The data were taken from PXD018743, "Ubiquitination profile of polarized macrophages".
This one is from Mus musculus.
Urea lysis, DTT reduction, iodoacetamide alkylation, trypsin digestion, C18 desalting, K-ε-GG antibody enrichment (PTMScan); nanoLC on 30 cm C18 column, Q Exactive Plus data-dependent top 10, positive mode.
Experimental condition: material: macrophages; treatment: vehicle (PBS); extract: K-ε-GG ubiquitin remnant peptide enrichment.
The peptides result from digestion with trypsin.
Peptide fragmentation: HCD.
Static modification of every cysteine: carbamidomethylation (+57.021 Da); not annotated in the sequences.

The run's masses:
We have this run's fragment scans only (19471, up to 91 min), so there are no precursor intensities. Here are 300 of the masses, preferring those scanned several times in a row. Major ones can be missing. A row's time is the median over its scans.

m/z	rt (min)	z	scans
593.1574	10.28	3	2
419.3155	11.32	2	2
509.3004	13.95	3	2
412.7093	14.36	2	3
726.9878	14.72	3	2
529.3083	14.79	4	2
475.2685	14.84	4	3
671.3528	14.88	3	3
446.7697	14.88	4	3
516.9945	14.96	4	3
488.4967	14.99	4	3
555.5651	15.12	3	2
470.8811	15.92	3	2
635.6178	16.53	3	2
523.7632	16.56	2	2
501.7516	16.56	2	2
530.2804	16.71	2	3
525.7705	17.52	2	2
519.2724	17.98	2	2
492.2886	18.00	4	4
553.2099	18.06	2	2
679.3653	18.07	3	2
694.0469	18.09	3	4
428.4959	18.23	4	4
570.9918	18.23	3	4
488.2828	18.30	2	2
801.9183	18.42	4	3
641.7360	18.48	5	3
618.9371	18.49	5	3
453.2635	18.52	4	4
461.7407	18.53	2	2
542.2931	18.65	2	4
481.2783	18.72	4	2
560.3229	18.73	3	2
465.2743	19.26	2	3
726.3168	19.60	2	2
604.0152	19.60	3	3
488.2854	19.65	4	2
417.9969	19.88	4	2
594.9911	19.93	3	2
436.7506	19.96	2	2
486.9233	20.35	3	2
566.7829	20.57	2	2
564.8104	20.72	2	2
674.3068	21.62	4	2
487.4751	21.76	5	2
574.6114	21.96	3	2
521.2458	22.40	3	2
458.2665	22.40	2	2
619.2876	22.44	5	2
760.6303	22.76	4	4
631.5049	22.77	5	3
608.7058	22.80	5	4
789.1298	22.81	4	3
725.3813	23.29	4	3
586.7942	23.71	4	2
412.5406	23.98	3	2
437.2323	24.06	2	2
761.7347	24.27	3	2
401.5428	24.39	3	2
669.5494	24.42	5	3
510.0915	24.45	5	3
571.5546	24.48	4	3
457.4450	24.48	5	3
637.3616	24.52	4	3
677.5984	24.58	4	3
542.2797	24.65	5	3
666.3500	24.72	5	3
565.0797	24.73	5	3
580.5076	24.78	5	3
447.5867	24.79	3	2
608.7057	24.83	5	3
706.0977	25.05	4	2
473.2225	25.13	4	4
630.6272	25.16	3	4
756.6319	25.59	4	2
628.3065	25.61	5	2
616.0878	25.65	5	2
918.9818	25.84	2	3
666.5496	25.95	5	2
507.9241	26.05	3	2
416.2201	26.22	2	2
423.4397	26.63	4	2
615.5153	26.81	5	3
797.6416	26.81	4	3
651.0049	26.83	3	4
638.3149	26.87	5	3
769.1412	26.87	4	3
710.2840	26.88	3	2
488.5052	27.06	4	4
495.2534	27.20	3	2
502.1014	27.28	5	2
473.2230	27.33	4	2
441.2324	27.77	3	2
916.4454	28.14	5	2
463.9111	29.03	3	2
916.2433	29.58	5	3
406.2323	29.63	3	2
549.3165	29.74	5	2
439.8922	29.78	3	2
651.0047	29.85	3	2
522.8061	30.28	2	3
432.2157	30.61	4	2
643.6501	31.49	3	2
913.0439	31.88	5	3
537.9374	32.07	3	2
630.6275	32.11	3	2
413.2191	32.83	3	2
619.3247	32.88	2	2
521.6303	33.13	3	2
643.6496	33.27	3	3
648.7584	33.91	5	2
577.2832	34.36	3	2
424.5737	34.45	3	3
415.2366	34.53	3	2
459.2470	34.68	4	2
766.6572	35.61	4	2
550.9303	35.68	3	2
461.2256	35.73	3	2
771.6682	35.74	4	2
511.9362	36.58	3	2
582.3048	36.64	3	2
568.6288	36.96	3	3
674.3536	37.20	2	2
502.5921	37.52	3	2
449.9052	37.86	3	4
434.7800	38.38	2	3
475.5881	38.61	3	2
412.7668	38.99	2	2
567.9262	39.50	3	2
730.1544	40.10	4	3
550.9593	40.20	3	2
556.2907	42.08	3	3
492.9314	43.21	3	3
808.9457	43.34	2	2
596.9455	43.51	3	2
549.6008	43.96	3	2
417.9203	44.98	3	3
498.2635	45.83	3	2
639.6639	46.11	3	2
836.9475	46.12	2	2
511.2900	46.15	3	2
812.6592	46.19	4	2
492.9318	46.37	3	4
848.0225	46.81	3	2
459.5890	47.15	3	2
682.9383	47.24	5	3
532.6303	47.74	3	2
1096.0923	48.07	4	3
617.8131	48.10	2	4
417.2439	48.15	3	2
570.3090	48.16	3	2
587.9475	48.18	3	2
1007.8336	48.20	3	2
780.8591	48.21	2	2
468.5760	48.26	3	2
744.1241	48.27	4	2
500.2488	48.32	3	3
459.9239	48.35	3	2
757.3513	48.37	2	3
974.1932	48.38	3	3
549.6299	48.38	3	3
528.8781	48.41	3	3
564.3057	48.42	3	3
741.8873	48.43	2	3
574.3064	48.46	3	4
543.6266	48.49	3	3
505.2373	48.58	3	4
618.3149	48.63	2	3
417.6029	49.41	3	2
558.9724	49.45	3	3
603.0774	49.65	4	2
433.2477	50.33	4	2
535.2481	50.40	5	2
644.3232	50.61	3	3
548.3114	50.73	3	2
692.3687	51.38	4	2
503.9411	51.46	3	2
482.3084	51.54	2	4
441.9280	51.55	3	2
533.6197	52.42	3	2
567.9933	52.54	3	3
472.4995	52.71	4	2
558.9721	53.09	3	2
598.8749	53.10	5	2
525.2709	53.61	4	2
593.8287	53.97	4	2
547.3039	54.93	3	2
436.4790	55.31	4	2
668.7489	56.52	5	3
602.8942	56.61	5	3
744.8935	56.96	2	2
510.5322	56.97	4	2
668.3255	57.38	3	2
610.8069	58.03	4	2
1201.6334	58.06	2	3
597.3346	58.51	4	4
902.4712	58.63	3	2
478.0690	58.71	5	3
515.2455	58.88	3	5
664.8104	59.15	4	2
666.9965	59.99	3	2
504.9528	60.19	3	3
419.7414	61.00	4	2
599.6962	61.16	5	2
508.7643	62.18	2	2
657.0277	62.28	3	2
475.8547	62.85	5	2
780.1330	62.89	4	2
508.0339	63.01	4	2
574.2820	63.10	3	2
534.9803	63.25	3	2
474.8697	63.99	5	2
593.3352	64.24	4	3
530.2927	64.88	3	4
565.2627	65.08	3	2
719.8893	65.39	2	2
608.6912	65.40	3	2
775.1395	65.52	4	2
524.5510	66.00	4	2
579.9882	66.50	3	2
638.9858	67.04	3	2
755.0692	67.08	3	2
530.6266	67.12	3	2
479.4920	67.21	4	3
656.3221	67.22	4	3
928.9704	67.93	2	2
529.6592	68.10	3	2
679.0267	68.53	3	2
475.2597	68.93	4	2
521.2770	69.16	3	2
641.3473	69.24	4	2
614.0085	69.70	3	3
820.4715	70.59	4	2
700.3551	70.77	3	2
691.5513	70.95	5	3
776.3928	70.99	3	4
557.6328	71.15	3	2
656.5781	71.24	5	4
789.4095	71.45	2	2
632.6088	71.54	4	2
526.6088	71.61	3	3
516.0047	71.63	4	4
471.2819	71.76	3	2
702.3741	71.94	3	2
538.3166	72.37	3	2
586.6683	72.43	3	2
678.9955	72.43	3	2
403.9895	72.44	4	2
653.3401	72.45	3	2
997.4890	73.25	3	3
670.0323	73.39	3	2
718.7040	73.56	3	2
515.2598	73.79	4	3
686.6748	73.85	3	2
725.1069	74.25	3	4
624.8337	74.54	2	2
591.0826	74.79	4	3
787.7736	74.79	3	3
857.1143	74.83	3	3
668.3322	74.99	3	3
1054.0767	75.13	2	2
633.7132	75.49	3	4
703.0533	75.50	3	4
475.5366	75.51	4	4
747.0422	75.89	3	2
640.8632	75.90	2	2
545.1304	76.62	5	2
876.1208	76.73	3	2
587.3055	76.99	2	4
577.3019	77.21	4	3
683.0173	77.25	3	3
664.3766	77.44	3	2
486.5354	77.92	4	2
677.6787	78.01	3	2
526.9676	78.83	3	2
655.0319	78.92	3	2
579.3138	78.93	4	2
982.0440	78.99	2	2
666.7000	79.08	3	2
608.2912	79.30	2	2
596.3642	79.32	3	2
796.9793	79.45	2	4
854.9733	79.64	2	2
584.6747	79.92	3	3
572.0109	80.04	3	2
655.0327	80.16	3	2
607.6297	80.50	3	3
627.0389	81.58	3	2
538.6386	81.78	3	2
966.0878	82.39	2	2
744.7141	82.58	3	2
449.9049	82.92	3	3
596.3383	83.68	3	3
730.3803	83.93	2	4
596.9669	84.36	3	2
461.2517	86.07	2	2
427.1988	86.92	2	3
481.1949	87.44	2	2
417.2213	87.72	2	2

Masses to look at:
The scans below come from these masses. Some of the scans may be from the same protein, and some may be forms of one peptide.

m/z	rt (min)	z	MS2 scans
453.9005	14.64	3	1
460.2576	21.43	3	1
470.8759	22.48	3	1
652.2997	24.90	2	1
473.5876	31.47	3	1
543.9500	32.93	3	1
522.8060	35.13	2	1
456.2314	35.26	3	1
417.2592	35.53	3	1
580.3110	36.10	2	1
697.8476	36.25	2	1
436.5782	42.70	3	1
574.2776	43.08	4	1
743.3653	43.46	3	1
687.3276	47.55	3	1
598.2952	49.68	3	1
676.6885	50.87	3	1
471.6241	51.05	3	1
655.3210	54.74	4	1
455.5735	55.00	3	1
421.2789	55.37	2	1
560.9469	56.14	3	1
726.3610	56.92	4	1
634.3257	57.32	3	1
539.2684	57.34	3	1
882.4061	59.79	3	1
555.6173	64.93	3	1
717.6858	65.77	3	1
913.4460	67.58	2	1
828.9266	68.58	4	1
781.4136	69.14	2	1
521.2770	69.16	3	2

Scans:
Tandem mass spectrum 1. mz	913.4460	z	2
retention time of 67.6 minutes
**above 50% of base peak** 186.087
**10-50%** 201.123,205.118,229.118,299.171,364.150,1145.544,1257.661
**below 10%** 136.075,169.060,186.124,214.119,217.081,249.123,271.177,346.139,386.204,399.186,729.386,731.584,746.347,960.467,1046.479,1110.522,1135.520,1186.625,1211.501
What each peak is: {"186.09": "b2", "205.12": "y2", "1145.54": "b10", "299.17": "b3", "201.12": "int. IS", "364.15": "int. FTD", "229.12": "int. DL", "169.06": "b2-NH3", "386.20": "b4", "346.14": "int. FTD-H2O", "1046.48": "b9", "271.18": "a3", "729.39": "b6", "217.08": "int. TD", "249.12": "int. FT"}
Match: ANISTK[GG]DSDVFTDLSV - probable
Protein: Activating signal cointegrator 1 complex subunit 3 (Ascc3, E9PZJ8)

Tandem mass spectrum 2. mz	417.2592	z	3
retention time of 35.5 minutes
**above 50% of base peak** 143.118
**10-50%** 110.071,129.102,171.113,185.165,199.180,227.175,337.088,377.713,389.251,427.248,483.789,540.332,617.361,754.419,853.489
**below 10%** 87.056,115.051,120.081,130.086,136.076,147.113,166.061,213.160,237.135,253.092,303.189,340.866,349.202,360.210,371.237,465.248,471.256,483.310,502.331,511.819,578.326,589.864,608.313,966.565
What each peak is: {"143.12": "a2", "377.71": "y5++", "540.33": "y8++", "227.18": "int. IL", "483.79": "y7++", "171.11": "b2", "427.25": "y6++", "199.18": "int. IL-CO", "754.42": "y5", "617.36": "y4", "853.49": "y6", "110.07": "imm H", "129.10": "y1-H2O", "185.17": "int. VI-CO", "389.25": "y2", "147.11": "y1", "502.33": "y3", "213.16": "int. VI", "237.14": "int. VH", "608.31": "int. HDIK[GG]", "130.09": "y1-NH3", "253.09": "int. HD", "589.86": "y9++", "966.57": "y7", "371.24": "y2-H2O", "465.25": "int. LVHD", "471.26": "int. DIK[GG]"}
Match: AVILVHDIK[GG]K - secure
Protein: Activating signal cointegrator 1 complex subunit 3 (Ascc3, E9PZJ8)

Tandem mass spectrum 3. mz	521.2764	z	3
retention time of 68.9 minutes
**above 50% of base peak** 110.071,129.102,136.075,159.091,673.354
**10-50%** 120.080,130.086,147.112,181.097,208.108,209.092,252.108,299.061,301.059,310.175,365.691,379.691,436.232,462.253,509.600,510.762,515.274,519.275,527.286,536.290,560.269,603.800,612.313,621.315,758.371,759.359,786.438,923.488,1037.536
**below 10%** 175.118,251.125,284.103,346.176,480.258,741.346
What each peak is: {"136.08": "imm Y", "110.07": "imm H", "673.35": "y5", "159.09": "imm W", "129.10": "y1-H2O", "209.09": "b2-NH3", "147.11": "y1", "310.18": "y2", "379.69": "b6-H2O++", "130.09": "y1-NH3", "560.27": "y4", "758.37": "b6-H2O", "786.44": "y6", "621.32": "b5-H2O", "519.28": "y8++", "603.80": "y9-NH3++", "515.27": "parent-H2O+++", "759.36": "b6-NH3", "462.25": "y7++", "436.23": "b7-H2O++", "208.11": "b2-H2O", "612.31": "y9++", "536.29": "b9-H2O++", "510.76": "y8-NH3++", "1037.54": "y8", "252.11": "int. NH", "923.49": "y7"}
Match: QPLWNHLLSYYK - secure
Protein: Regulator of nonsense transcripts 1 (Upf1, Q9EPU0)

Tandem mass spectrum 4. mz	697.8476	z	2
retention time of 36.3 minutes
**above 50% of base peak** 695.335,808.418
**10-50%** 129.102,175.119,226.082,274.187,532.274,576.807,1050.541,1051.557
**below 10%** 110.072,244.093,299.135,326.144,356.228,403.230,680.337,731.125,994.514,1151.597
What each peak is: {"695.34": "y5", "808.42": "y6", "175.12": "y1", "274.19": "y2", "532.27": "y4", "226.08": "b2-H2O", "1151.60": "y8", "244.09": "b2", "403.23": "y3", "356.23": "int. K[GG]L"}
Match: ENTK[GG]LYEEVR - secure
Protein: Activating signal cointegrator 1 complex subunit 3 (Ascc3, E9PZJ8)

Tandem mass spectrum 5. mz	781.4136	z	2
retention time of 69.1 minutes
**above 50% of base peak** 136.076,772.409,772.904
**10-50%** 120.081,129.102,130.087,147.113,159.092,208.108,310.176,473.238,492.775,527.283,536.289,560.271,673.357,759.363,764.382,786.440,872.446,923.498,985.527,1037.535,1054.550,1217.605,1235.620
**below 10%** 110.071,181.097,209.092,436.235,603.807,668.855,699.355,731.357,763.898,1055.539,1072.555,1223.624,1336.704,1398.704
Same neutral mass as scan 3, in a different charge state and at about the same time. Shared peaks include that scan's y1, y2, y4, y5, y6, y7 and y8.
What each peak is: {"772.90": "parent-NH3++", "136.08": "imm Y", "772.41": "parent-H2O++", "147.11": "y1", "310.18": "y2", "159.09": "imm W", "130.09": "y1-NH3", "560.27": "y4", "129.10": "y1-H2O", "985.53": "b8-NH3", "759.36": "b6-NH3", "872.45": "b7-NH3", "208.11": "b2-H2O", "673.36": "y5", "492.78": "b8-H2O++", "1037.54": "y8", "536.29": "b9-H2O++", "923.50": "y7", "473.24": "y3", "1235.62": "b10-NH3", "786.44": "y6", "110.07": "imm H", "436.24": "b7-H2O++", "1336.70": "y10", "1223.62": "y9", "1072.56": "b9-NH3", "209.09": "b2-NH3", "603.81": "y9-NH3++", "668.86": "y10++", "699.36": "b11-H2O++"}
Match: QPLWNHLLSYYK - secure
Protein: Regulator of nonsense transcripts 1 (Upf1, Q9EPU0)

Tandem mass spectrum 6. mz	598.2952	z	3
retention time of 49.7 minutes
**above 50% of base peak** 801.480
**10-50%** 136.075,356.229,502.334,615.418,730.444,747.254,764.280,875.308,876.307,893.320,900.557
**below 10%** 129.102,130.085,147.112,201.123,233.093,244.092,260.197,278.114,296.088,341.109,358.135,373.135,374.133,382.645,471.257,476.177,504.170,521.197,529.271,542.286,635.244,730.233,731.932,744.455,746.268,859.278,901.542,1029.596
What each peak is: {"801.48": "y6", "730.44": "y5", "615.42": "y4", "502.33": "y3", "747.25": "b6-NH3", "900.56": "y7", "893.32": "b7", "136.08": "imm Y", "876.31": "b7-NH3", "875.31": "b7-H2O", "764.28": "b6", "356.23": "int. LK[GG]", "129.10": "y1-H2O", "521.20": "b4", "147.11": "y1", "471.26": "int. DLK[GG]", "260.20": "y2", "341.11": "b3-NH3", "1029.60": "y8", "358.14": "b3", "504.17": "b4-NH3", "746.27": "b6-H2O", "244.09": "b2", "373.14": "int. NEE", "635.24": "b5", "130.09": "y1-NH3", "278.11": "int. NY"}
Match: QDNYNEEVADLK[GG]LK - secure
Protein: Activating signal cointegrator 1 complex subunit 3 (Ascc3, E9PZJ8)

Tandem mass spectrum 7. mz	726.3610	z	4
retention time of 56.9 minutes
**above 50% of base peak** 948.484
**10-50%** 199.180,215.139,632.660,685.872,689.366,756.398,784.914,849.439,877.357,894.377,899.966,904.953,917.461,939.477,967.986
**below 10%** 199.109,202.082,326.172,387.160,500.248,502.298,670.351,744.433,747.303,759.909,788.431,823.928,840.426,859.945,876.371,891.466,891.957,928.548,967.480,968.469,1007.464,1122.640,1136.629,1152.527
What each peak is: {"948.48": "y16++", "632.66": "y16+++", "784.91": "y13++", "899.97": "y15++", "939.48": "y16-H2O++", "877.36": "b8-NH3", "849.44": "y14++", "894.38": "b8", "756.40": "y12++", "840.43": "y14-H2O++", "1122.64": "y9", "876.37": "b8-H2O", "387.16": "b4", "747.30": "b7", "199.11": "int. PT", "744.43": "y5", "928.55": "y7", "500.25": "b5", "670.35": "y17+++", "1007.46": "b9", "202.08": "b2", "502.30": "y4"}
Match: NSGQISCFLPTEGPEYGHALK[GG]QVQK - secure
Protein: Activating signal cointegrator 1 complex subunit 3 (Ascc3, E9PZJ8)

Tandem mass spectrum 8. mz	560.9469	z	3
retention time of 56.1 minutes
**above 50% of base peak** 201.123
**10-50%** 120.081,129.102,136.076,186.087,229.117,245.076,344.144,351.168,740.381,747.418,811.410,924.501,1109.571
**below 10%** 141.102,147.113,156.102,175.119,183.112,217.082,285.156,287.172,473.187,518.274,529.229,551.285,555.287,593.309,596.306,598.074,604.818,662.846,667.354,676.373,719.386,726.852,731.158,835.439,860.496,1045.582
What each peak is: {"201.12": "a2", "245.08": "int. DE", "811.41": "y6", "120.08": "imm F", "129.10": "y1-H2O", "229.12": "b2", "344.14": "b3", "740.38": "y5", "351.17": "y3", "186.09": "int. GQ", "924.50": "y7", "1109.57": "y9", "217.08": "int. DE-CO", "285.16": "int. VGQ", "676.37": "y5-CH4SO", "147.11": "y1", "593.31": "y4", "860.50": "y7-CH4SO", "1045.58": "y9-CH4SO", "555.29": "y9++", "726.85": "y12++", "473.19": "b4", "604.82": "y10++", "596.31": "y10-NH3++", "287.17": "y3-CH4SO", "518.27": "y8-NH3++"}
Match: DLDEVGQLAFK[GG]GM[Oxidation]K - secure
Protein: Activating signal cointegrator 1 complex subunit 3 (Ascc3, E9PZJ8)

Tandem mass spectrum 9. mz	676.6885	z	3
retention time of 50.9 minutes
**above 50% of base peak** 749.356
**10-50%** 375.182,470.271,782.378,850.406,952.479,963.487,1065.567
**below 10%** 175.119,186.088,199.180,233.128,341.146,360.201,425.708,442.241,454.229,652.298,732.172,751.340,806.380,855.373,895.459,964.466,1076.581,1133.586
What each peak is: {"749.36": "y6", "850.41": "y7", "952.48": "b9", "375.18": "y6++", "963.49": "y8", "1065.57": "b10", "782.38": "b7", "652.30": "y5", "341.15": "int. PDQ", "425.71": "y7++", "454.23": "int. PDQI", "442.24": "b4", "1076.58": "y9", "1133.59": "y10", "895.46": "b8", "360.20": "y3", "186.09": "int. GQ", "175.12": "y1"}
Match: AGAK[GG]PDQIGIITPYEGQR - secure
Protein: Regulator of nonsense transcripts 1 (Upf1, Q9EPU0)

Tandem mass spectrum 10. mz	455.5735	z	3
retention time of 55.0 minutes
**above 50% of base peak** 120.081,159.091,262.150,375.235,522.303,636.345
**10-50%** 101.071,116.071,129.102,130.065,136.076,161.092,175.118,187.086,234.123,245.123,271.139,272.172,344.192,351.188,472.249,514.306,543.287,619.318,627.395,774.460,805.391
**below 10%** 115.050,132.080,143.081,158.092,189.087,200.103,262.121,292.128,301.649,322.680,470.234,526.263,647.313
What each peak is: {"159.09": "imm W", "120.08": "imm F", "375.24": "y3", "522.30": "y4", "636.35": "y5", "262.15": "y2", "175.12": "y1", "543.29": "b4", "619.32": "y5-NH3", "245.12": "y2-NH3", "101.07": "imm Q", "344.19": "b2", "472.25": "b3", "805.39": "y6-NH3", "158.09": "y1-NH3", "200.10": "int. QA", "526.26": "b4-NH3"}
Match: TK[GG]QAWNFLSR - secure
Protein: Activating signal cointegrator 1 complex subunit 3 (Ascc3, E9PZJ8)

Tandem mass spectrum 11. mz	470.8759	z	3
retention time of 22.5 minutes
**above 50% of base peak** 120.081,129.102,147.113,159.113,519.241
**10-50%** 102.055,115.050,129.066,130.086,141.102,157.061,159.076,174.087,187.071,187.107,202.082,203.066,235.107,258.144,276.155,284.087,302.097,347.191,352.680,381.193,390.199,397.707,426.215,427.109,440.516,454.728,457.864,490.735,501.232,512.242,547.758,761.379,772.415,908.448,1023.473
What each peak is: {"519.24": "y4", "120.08": "imm F", "129.10": "y1-H2O", "147.11": "y1", "390.20": "y3", "761.38": "y5", "174.09": "a2", "454.73": "y6++", "501.23": "y4-H2O", "130.09": "y1-NH3", "202.08": "b2", "159.08": "int. DA-CO", "258.14": "y2-H2O", "512.24": "y7++", "908.45": "y6", "102.06": "imm E", "187.07": "int. DA", "203.07": "int. SD", "1023.47": "y7", "381.19": "y5++", "302.10": "int. DAD", "547.76": "y8++", "276.16": "y2"}
Match: NSDADFK[GG]ENEK - secure
Protein: E3 SUMO-protein ligase NSE2 (Nsmce2, Q91VT1)

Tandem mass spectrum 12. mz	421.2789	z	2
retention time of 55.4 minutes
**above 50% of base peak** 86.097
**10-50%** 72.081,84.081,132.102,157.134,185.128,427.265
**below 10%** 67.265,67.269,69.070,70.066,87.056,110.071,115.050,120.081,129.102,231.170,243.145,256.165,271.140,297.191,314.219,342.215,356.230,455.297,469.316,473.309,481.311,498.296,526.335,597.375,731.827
What each peak is: {"86.10": "imm L/I", "185.13": "b2", "157.13": "a2", "72.08": "imm V", "427.27": "int. ALK[GG]", "132.10": "y1", "342.22": "int. K[GG]V", "256.17": "b3", "526.34": "int. ALK[GG]V", "473.31": "y3", "314.22": "int. K[GG]V-CO", "231.17": "y2", "455.30": "y3-H2O", "356.23": "int. LK[GG]", "297.19": "b5-H2O++"}
Match: IAALK[GG]VI - outside chance; or LAALK[GG]VL - outside chance; or LAAIK[GG]VI - outside chance
The sequence fits with Ile and with Leu.
Protein: Mitogen-activated protein kinase kinase kinase kinase 3 (Map4k3, Q99JP0) (or a close relative)

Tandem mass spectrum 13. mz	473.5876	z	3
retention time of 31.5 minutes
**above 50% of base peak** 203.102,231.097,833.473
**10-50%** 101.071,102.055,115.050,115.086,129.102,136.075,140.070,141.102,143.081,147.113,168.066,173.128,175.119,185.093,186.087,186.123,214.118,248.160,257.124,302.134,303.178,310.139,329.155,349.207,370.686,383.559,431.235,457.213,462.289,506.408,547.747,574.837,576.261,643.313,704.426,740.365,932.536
What each peak is: {"203.10": "a2", "833.47": "y6", "231.10": "b2", "129.10": "y1-H2O", "349.21": "y3", "704.43": "y5", "102.06": "imm E", "462.29": "y4", "147.11": "y1", "257.12": "int. AAN", "248.16": "y2", "932.54": "y7", "302.13": "b3"}
Match: TEAANVEK[GG]ITTK - secure
Protein: Regulator of nonsense transcripts 1 (Upf1, Q9EPU0)

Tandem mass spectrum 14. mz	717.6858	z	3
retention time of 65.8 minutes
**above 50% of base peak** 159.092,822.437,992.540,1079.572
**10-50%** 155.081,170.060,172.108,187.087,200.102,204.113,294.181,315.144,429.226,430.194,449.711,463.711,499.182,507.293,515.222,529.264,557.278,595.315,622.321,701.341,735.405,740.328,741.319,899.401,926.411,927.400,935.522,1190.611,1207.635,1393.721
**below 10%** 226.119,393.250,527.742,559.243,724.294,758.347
What each peak is: {"1079.57": "y10", "822.44": "y7", "159.09": "imm W", "992.54": "y9", "622.32": "y5", "741.32": "b6-NH3", "294.18": "y2", "735.41": "y6", "507.29": "y4", "1190.61": "y11-NH3", "935.52": "y8", "740.33": "b6-H2O", "172.11": "a2", "1207.64": "y11", "463.71": "b7-H2O++", "595.32": "y11-H2O++", "1393.72": "y12", "429.23": "int. K[GG]W", "927.40": "b7-NH3", "200.10": "b2", "499.18": "b5-NH3", "315.14": "int. WQ", "926.41": "b7-H2O", "430.19": "int. SIDN", "393.25": "y3", "527.74": "b8-H2O++", "758.35": "b6"}
Match: QADSNK[GG]WQSGLSIDNVFK - secure
Protein: Fidgetin-like protein 1 (Fignl1, Q8BPY9)

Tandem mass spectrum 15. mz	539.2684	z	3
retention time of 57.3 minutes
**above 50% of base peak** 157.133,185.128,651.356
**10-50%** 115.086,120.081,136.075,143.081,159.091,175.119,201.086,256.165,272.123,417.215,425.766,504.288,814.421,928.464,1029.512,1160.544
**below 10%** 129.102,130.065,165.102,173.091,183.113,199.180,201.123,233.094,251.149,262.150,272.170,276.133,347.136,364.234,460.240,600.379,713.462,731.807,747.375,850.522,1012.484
What each peak is: {"157.13": "a2", "185.13": "b2", "651.36": "y4", "120.08": "imm F", "504.29": "y3", "1029.51": "y7", "136.08": "imm Y", "814.42": "y5", "272.12": "int. AAE", "928.46": "y6", "143.08": "int. AA", "175.12": "y1", "256.17": "b3", "1160.54": "y8", "115.09": "int. AA-CO", "201.09": "int. AE", "1012.48": "y7-NH3", "233.09": "int. MT", "173.09": "int. AE-CO", "347.14": "int. MTN"}
Match: ALAAEMTNYFSK[GG]R - secure
Protein: Activating signal cointegrator 1 complex subunit 3 (Ascc3, E9PZJ8)

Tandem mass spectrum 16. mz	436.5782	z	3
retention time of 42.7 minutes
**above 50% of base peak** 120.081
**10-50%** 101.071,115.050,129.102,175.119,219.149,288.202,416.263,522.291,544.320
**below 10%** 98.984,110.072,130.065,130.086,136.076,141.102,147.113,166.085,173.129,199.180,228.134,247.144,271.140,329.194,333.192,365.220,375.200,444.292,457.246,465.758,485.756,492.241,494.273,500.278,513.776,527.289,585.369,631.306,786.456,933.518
What each peak is: {"120.08": "imm F", "219.15": "a2", "175.12": "y1", "544.32": "y4", "288.20": "y2", "101.07": "imm Q", "416.26": "y3", "247.14": "b2", "527.29": "y4-NH3", "786.46": "y5", "228.13": "int. VQ", "375.20": "b3", "933.52": "y6"}
Match: FVQFK[GG]QQLR - secure
Protein: E3 SUMO-protein ligase NSE2 (Nsmce2, Q91VT1)

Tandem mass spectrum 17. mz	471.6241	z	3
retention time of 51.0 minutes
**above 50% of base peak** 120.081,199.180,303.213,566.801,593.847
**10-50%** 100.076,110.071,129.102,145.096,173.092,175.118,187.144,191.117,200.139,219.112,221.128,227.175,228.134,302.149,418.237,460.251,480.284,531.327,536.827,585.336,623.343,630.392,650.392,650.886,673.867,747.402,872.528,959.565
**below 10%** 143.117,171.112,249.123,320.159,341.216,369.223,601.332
What each peak is: {"199.18": "a2", "303.21": "y2", "593.85": "y9++", "480.28": "y7++", "200.14": "int. LN-CO", "650.39": "y10++", "536.83": "y8++", "175.12": "y1", "959.57": "y7", "228.13": "int. LN", "227.18": "b2", "630.39": "y5", "585.34": "y9-NH3++", "872.53": "y6", "531.33": "y4", "418.24": "y3", "341.22": "b3"}
Match: LLNLSK[GG]VIDKR - secure
Protein: Activating signal cointegrator 1 complex subunit 3 (Ascc3, E9PZJ8)

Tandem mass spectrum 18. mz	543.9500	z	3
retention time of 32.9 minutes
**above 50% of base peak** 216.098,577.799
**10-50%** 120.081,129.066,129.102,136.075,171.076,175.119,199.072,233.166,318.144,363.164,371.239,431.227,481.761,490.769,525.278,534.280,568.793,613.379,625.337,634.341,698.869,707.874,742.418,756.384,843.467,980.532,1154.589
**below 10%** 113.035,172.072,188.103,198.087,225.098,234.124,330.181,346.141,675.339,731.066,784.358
What each peak is: {"577.80": "y9++", "216.10": "b2", "707.87": "y11++", "634.34": "y10++", "843.47": "y6", "490.77": "y7++", "120.08": "imm F", "371.24": "y3", "568.79": "y9-H2O++", "534.28": "y8++", "1154.59": "y9", "742.42": "y5", "613.38": "y4", "481.76": "y7-H2O++", "175.12": "y1", "199.07": "b2-NH3", "698.87": "y11-H2O++", "625.34": "y10-H2O++", "363.16": "b3", "980.53": "y7", "525.28": "y8-H2O++", "756.38": "y12-NH3++", "188.10": "a2", "346.14": "b3-NH3", "225.10": "int. SH", "198.09": "b2-H2O"}
Match: TNFISSHTEK[GG]PVR - secure
Protein: Activating signal cointegrator 1 complex subunit 3 (Ascc3, E9PZJ8)

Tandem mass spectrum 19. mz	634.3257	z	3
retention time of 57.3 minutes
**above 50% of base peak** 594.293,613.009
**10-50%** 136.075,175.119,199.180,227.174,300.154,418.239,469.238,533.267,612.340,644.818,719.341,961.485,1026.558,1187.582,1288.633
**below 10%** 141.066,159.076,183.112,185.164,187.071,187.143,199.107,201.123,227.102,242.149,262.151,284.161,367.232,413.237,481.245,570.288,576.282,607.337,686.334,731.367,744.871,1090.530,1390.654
What each peak is: {"594.29": "y9++", "300.15": "b3", "1187.58": "y9", "199.18": "int. LI-CO", "418.24": "y4", "644.82": "y10++", "719.34": "y6", "533.27": "y5", "961.49": "y7", "227.17": "int. LI", "175.12": "y1", "1288.63": "y10", "469.24": "int. PEK[GG]", "187.07": "b2", "744.87": "y12++", "262.15": "y2", "1090.53": "y8", "201.12": "int. VT", "413.24": "b4", "183.11": "int. VT-H2O", "199.11": "int. TP", "686.33": "y11-H2O++", "570.29": "int. TPEK[GG]", "227.10": "int. PE", "159.08": "a2", "481.25": "y7++"}
Match: ADLIVTTPEK[GG]WDGVSR - probable
Protein: Activating signal cointegrator 1 complex subunit 3 (Ascc3, E9PZJ8)

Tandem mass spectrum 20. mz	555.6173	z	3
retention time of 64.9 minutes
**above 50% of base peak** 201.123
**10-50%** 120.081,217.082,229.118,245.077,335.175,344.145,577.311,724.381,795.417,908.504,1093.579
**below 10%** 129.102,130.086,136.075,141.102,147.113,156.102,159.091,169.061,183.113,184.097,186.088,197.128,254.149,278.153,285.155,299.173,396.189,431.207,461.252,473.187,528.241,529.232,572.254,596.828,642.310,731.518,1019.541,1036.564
Compared with scan 8, the neutral mass is about 15.99 Da lighter. The peaks in common include scan 8's b2, b3, b4 and y1. Moved by the same mass: scan 8's y3 to 335.18, y4 to 577.31, y5 to 724.38, y6 to 795.42, y7 to 908.50.
What each peak is: {"201.12": "a2", "245.08": "int. DE", "795.42": "y6", "724.38": "y5", "1093.58": "y9", "229.12": "b2", "908.50": "y7", "120.08": "imm F", "344.15": "b3", "217.08": "int. DE-CO", "577.31": "y4", "335.18": "y3", "186.09": "int. GQ", "129.10": "y1-H2O", "285.16": "int. VGQ", "147.11": "y1", "1036.56": "y8", "473.19": "b4", "596.83": "y10++", "431.21": "int. K[GG]GM", "130.09": "y1-NH3", "1019.54": "y8-NH3", "299.17": "int. GQL", "572.25": "b5", "461.25": "int. AFK[GG]", "278.15": "y2"}
Match: DLDEVGQLAFK[GG]GMK - secure
Protein: Activating signal cointegrator 1 complex subunit 3 (Ascc3, E9PZJ8)

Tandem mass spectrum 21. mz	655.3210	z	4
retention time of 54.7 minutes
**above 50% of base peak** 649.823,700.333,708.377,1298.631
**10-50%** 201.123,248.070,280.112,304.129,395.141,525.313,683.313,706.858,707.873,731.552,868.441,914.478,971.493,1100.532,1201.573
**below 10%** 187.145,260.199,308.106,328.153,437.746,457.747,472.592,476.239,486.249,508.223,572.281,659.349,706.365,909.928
What each peak is: {"649.82": "y12++", "1298.63": "y12", "700.33": "b6", "971.49": "y9", "395.14": "int. SCF", "248.07": "int. SC", "280.11": "int. CF-CO", "914.48": "y8", "1201.57": "y11", "201.12": "int. IS", "1100.53": "y10", "683.31": "b6-NH3", "525.31": "y5", "706.37": "y13++", "486.25": "y9++", "572.28": "b5", "308.11": "int. CF", "508.22": "int. ISCF", "457.75": "y8++", "260.20": "y2"}
Match: AK[GG]NSGQISCFLPTEGPEYGHALK - probable
Protein: Activating signal cointegrator 1 complex subunit 3 (Ascc3, E9PZJ8)

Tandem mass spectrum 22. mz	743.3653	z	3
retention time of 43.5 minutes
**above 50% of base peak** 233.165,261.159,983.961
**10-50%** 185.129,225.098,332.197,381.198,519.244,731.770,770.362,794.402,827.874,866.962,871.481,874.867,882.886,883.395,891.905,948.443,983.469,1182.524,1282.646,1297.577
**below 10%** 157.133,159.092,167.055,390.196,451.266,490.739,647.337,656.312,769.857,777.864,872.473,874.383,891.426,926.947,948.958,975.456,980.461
What each peak is: {"233.17": "a2", "261.16": "b2", "332.20": "b3", "883.40": "y14-NH3++ M+1", "770.36": "y12++ M+1", "882.89": "y14-NH3++", "185.13": "int. LA", "519.24": "y4", "794.40": "y6", "1182.52": "y10", "983.47": "y16++", "647.34": "y5", "390.20": "y3", "980.46": "y8", "490.74": "y8++", "157.13": "int. LA-CO", "891.43": "y7-H2O", "769.86": "y12++"}
Match: FLALQDK[GG]NSDADFKENEK via the M+2 peak - uncertain; or FLALQDK[GG]N[Deamidated]SDADFKENEK via the M+1 peak - outside chance; or FLALQ[Deamidated]DK[GG]NSDADFKENEK via the M+1 peak - outside chance
A deamidated peptide is hard to tell from a heavier isotope of the unmodified one.
Protein: E3 SUMO-protein ligase NSE2 (Nsmce2, Q91VT1)

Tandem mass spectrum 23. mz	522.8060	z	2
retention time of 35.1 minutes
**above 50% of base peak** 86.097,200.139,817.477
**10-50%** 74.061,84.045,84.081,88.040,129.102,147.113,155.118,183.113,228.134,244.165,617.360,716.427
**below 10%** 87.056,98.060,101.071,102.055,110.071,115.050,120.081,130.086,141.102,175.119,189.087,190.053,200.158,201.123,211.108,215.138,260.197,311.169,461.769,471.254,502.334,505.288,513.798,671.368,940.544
What each peak is: {"200.14": "a2", "817.48": "y6", "86.10": "imm L/I", "84.08": "imm K-NH3", "716.43": "y5", "228.13": "b2", "617.36": "y4", "183.11": "int. TV-H2O", "88.04": "imm D", "147.11": "y1", "129.10": "y1-H2O", "74.06": "imm T", "502.33": "y3", "311.17": "b3-H2O", "130.09": "y1-NH3", "215.14": "int. LT", "471.25": "int. DK[GG]L", "87.06": "a1", "201.12": "int. TV", "513.80": "parent-H2O++", "260.20": "y2", "211.11": "b2-NH3"}
Match: NLTVDK[GG]LK - secure
Protein: Activating signal cointegrator 1 complex subunit 3 (Ascc3, E9PZJ8)

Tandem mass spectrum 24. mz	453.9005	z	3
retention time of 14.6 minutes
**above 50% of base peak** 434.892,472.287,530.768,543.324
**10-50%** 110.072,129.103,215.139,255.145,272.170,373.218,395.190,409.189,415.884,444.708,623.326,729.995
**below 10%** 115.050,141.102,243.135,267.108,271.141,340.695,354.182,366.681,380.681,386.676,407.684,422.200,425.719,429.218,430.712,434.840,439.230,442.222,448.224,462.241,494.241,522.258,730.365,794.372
What each peak is: {"530.77": "y9++", "472.29": "y4", "543.32": "y5", "434.89": "y10+++", "110.07": "imm H", "444.71": "b7++", "373.22": "y3", "409.19": "b6++", "272.17": "y2", "255.15": "y2-NH3", "448.22": "parent-NH3+++", "340.70": "y6++", "267.11": "int. HE", "522.26": "y9-NH3++", "462.24": "y8++", "494.24": "b8++", "354.18": "y9+++"}
Match: GK[GG]HENHAVTPR - secure
Protein: Activating signal cointegrator 1 complex subunit 3 (Ascc3, E9PZJ8)

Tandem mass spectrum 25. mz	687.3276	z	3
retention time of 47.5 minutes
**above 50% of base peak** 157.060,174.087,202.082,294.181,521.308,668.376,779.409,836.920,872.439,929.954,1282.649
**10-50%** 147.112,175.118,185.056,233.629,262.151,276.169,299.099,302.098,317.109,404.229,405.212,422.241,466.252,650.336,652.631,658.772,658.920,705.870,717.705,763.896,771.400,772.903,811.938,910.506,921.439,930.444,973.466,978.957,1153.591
Against scan 11, this peptide measures about 649.36 Da heavier. Recurring here: scan 11's b2 and y1. Shifted by that mass, divided by the ion's charge: that scan's y5++ to 705.87 (y10++ here), y6++ to 779.41 (y11++ here), y7++ to 836.92 (y12++ here), y8++ to 872.44 (y13++ here).
What each peak is: {"202.08": "b2", "929.95": "y14++", "668.38": "y5", "294.18": "y2", "174.09": "a2", "779.41": "y11++", "1282.65": "y9", "521.31": "y4", "836.92": "y12++", "872.44": "y13++", "422.24": "y3", "405.21": "y3-NH3", "317.11": "b3", "302.10": "int. DAD", "705.87": "y10++", "1153.59": "y8", "185.06": "b2-NH3", "147.11": "y1", "973.47": "y15++", "276.17": "y2-H2O", "910.51": "y6", "921.44": "y14-NH3++", "299.10": "b3-H2O", "404.23": "y3-H2O"}
Match: NSDADFKENEK[GG]FVQFK - secure
Protein: E3 SUMO-protein ligase NSE2 (Nsmce2, Q91VT1)

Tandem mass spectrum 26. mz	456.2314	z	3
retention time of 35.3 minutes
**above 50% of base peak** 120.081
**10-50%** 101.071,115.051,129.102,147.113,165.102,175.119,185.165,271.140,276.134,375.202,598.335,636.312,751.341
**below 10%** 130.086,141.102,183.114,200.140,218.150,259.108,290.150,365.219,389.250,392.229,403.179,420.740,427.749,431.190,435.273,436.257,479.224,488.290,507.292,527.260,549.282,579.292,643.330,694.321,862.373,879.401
What each peak is: {"120.08": "imm F", "598.34": "b5-H2O", "276.13": "b2", "375.20": "b3", "129.10": "y1-H2O", "751.34": "y5", "636.31": "y4", "101.07": "imm Q", "147.11": "y1", "862.37": "y6-NH3", "403.18": "int. CK[GG]", "259.11": "b2-NH3", "488.29": "b4", "879.40": "y6", "389.25": "y2", "549.28": "y3", "130.09": "y1-NH3"}
Match: FQVLQDSCK[GG]K - secure
Protein: Activating signal cointegrator 1 complex subunit 3 (Ascc3, E9PZJ8)

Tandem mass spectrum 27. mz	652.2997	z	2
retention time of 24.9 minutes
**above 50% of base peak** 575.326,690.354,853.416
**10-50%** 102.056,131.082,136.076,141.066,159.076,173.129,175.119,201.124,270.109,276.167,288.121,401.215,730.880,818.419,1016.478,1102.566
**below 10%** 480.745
What each peak is: {"853.42": "y6", "575.33": "y4", "690.35": "y5", "1016.48": "y7", "136.08": "imm Y", "141.07": "b2-H2O", "270.11": "b3-H2O", "288.12": "b3", "276.17": "y2", "102.06": "imm E", "175.12": "y1", "401.22": "int. GK[GG]T", "159.08": "b2", "131.08": "a2"}
Match: GTEYYDGK[GG]TR - secure
Protein: Activating signal cointegrator 1 complex subunit 3 (Ascc3, E9PZJ8)

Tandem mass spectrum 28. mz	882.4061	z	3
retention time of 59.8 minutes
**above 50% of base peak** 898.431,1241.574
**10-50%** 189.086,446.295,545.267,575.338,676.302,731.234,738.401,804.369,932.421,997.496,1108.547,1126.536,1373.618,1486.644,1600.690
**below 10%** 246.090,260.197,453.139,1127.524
What each peak is: {"1241.57": "y10", "898.43": "y7", "997.50": "y8", "1126.54": "y9", "738.40": "y6", "446.30": "y4", "545.27": "b4", "1486.64": "y12", "932.42": "b7", "804.37": "b6", "575.34": "y5", "676.30": "b5", "1108.55": "y9-H2O", "189.09": "b2", "1600.69": "y13", "246.09": "int. NM", "453.14": "int. CYE", "260.20": "y2"}
Match: STNK[GG]MQQLNNMDEVCYESVLK - secure
Protein: Activating signal cointegrator 1 complex subunit 3 (Ascc3, E9PZJ8)

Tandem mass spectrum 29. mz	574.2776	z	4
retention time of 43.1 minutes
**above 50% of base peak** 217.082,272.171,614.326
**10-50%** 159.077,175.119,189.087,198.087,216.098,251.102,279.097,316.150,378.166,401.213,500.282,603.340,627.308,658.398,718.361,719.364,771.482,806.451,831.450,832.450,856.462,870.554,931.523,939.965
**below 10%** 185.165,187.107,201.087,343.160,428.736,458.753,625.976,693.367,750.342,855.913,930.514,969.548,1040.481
What each peak is: {"272.17": "y2", "614.33": "y5", "217.08": "int. TD", "856.46": "y6", "401.21": "y3", "500.28": "y4", "189.09": "int. TD-CO", "175.12": "y1", "198.09": "b3-H2O", "939.97": "y15++", "159.08": "int. SA", "216.10": "b3", "201.09": "int. AE", "428.74": "y6++", "855.91": "y13++", "343.16": "int. NVE", "969.55": "y7"}
Match: AGSAEPAHLTDDCLK[GG]NVEPR - secure
Protein: Fidgetin-like protein 1 (Fignl1, Q8BPY9)

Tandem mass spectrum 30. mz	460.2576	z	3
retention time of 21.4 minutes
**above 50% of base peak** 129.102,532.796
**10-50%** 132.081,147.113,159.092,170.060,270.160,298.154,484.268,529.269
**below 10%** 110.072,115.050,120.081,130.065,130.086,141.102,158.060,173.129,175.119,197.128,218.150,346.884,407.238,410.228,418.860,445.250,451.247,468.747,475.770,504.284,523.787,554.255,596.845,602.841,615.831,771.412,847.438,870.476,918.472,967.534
What each peak is: {"532.80": "y9++", "129.10": "y1-H2O", "159.09": "imm W", "298.15": "b2-NH3", "484.27": "y8++", "529.27": "y5", "147.11": "y1", "596.85": "y10++", "967.53": "y8", "110.07": "imm H", "218.15": "y2", "523.79": "y9-H2O++", "771.41": "y6", "130.09": "y1-NH3", "870.48": "y7", "197.13": "int. PV"}
Match: WKPPVK[GG]SSHAK - secure
Protein: Activating signal cointegrator 1 complex subunit 3 (Ascc3, E9PZJ8)

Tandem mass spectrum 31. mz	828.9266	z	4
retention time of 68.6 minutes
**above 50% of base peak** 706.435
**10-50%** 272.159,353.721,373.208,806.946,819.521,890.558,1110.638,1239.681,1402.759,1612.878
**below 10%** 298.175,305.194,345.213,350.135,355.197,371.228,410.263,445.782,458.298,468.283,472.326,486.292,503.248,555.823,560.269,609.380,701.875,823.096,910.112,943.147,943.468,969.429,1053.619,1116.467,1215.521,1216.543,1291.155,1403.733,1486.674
What each peak is: -
Match: none found

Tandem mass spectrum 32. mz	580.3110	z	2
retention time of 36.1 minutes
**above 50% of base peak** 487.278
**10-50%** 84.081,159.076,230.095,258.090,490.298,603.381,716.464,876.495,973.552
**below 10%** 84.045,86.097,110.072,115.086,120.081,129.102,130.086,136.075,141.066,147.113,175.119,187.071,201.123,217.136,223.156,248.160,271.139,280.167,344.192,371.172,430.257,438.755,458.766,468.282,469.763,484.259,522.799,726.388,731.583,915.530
What each peak is: {"487.28": "y7++", "876.50": "y6", "159.08": "a2", "716.46": "y5", "258.09": "int. PC", "84.08": "imm K-NH3", "973.55": "y7", "603.38": "y4", "490.30": "y3", "230.10": "int. PC-CO", "86.10": "imm L/I", "129.10": "y1-H2O", "187.07": "b2", "371.17": "int. PCL", "248.16": "y2", "147.11": "y1", "522.80": "y8++", "438.76": "y6++", "130.09": "y1-NH3", "484.26": "int. PCLL", "344.19": "int. K[GG]T"}
Match: DAPCLLK[GG]TK - secure
Protein: Protein OS-9 (Os9, Q8K2C7)

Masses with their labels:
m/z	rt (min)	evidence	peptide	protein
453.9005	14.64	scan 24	GK[GG]HENHAVTPR	Ascc3
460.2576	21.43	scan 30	WKPPVK[GG]SSHAK	Ascc3
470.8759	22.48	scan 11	NSDADFK[GG]ENEK	Nsmce2
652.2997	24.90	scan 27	GTEYYDGK[GG]TR	Ascc3
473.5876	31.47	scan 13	TEAANVEK[GG]ITTK	Upf1
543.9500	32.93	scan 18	TNFISSHTEK[GG]PVR	Ascc3
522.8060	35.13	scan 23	NLTVDK[GG]LK	Ascc3
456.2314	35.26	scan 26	FQVLQDSCK[GG]K	Ascc3
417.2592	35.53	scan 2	AVILVHDIK[GG]K	Ascc3
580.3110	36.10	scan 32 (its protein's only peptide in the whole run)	DAPCLLK[GG]TK	Os9 (rests on one peptide)
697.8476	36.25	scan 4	ENTK[GG]LYEEVR	Ascc3
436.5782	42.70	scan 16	FVQFK[GG]QQLR	Nsmce2
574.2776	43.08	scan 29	AGSAEPAHLTDDCLK[GG]NVEPR	Fignl1
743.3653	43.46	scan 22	FLALQDK[GG]NSDADFKENEK via the M+2 peak (uncertain)	Nsmce2
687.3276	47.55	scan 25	NSDADFKENEK[GG]FVQFK	Nsmce2
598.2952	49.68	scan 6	QDNYNEEVADLK[GG]LK	Ascc3
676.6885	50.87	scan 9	AGAK[GG]PDQIGIITPYEGQR	Upf1
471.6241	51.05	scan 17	LLNLSK[GG]VIDKR	Ascc3
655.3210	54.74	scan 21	AK[GG]NSGQISCFLPTEGPEYGHALK	Ascc3
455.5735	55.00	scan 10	TK[GG]QAWNFLSR	Ascc3
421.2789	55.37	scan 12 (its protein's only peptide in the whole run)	IAALK[GG]VI (I or L uncertain)	Map4k3 (or a close relative) (rests on one peptide)
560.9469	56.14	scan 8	DLDEVGQLAFK[GG]GM[Oxidation]K	Ascc3
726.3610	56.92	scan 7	NSGQISCFLPTEGPEYGHALK[GG]QVQK	Ascc3
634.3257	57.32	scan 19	ADLIVTTPEK[GG]WDGVSR	Ascc3
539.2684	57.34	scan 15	ALAAEMTNYFSK[GG]R	Ascc3
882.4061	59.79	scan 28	STNK[GG]MQQLNNMDEVCYESVLK	Ascc3
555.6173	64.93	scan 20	DLDEVGQLAFK[GG]GMK	Ascc3
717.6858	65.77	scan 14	QADSNK[GG]WQSGLSIDNVFK	Fignl1
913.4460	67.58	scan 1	ANISTK[GG]DSDVFTDLSV	Ascc3
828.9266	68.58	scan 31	no label	-
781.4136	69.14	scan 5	QPLWNHLLSYYK	Upf1
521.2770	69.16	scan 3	QPLWNHLLSYYK	Upf1

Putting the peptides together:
- Scans 1, 2, 4, 6, 7, 8, 10, 15, 17, 18, 19, 20, 21, 23, 24, 26, 27, 28 and 30: 18 peptides of Activating signal cointegrator 1 complex subunit 3 (Ascc3, E9PZJ8). These scans cover residues 19-32, 303-312, 434-443, 463-476, 542-554, 691-711, 740-766, 1110-1120, 1146-1153, 1422-1437, 1474-1486, 1665-1674, 1702-1711, 1979-1989, 2024-2033, 2097-2107 and 2183-2198 of its 2198 residues.
- Scans 3, 5, 9 and 13: 3 peptides of Regulator of nonsense transcripts 1 (Upf1, Q9EPU0). These scans cover residues 774-785, 789-806 and 888-899 of its 1124 residues.
- Scans 11, 16, 22 and 25: 4 peptides of E3 SUMO-protein ligase NSE2 (Nsmce2, Q91VT1). These scans cover residues 108-134 of its 247 residues.
- Scans 14 and 29: 2 peptides of Fidgetin-like protein 1 (Fignl1, Q8BPY9). These scans cover residues 101-118 and 372-391 of its 683 residues.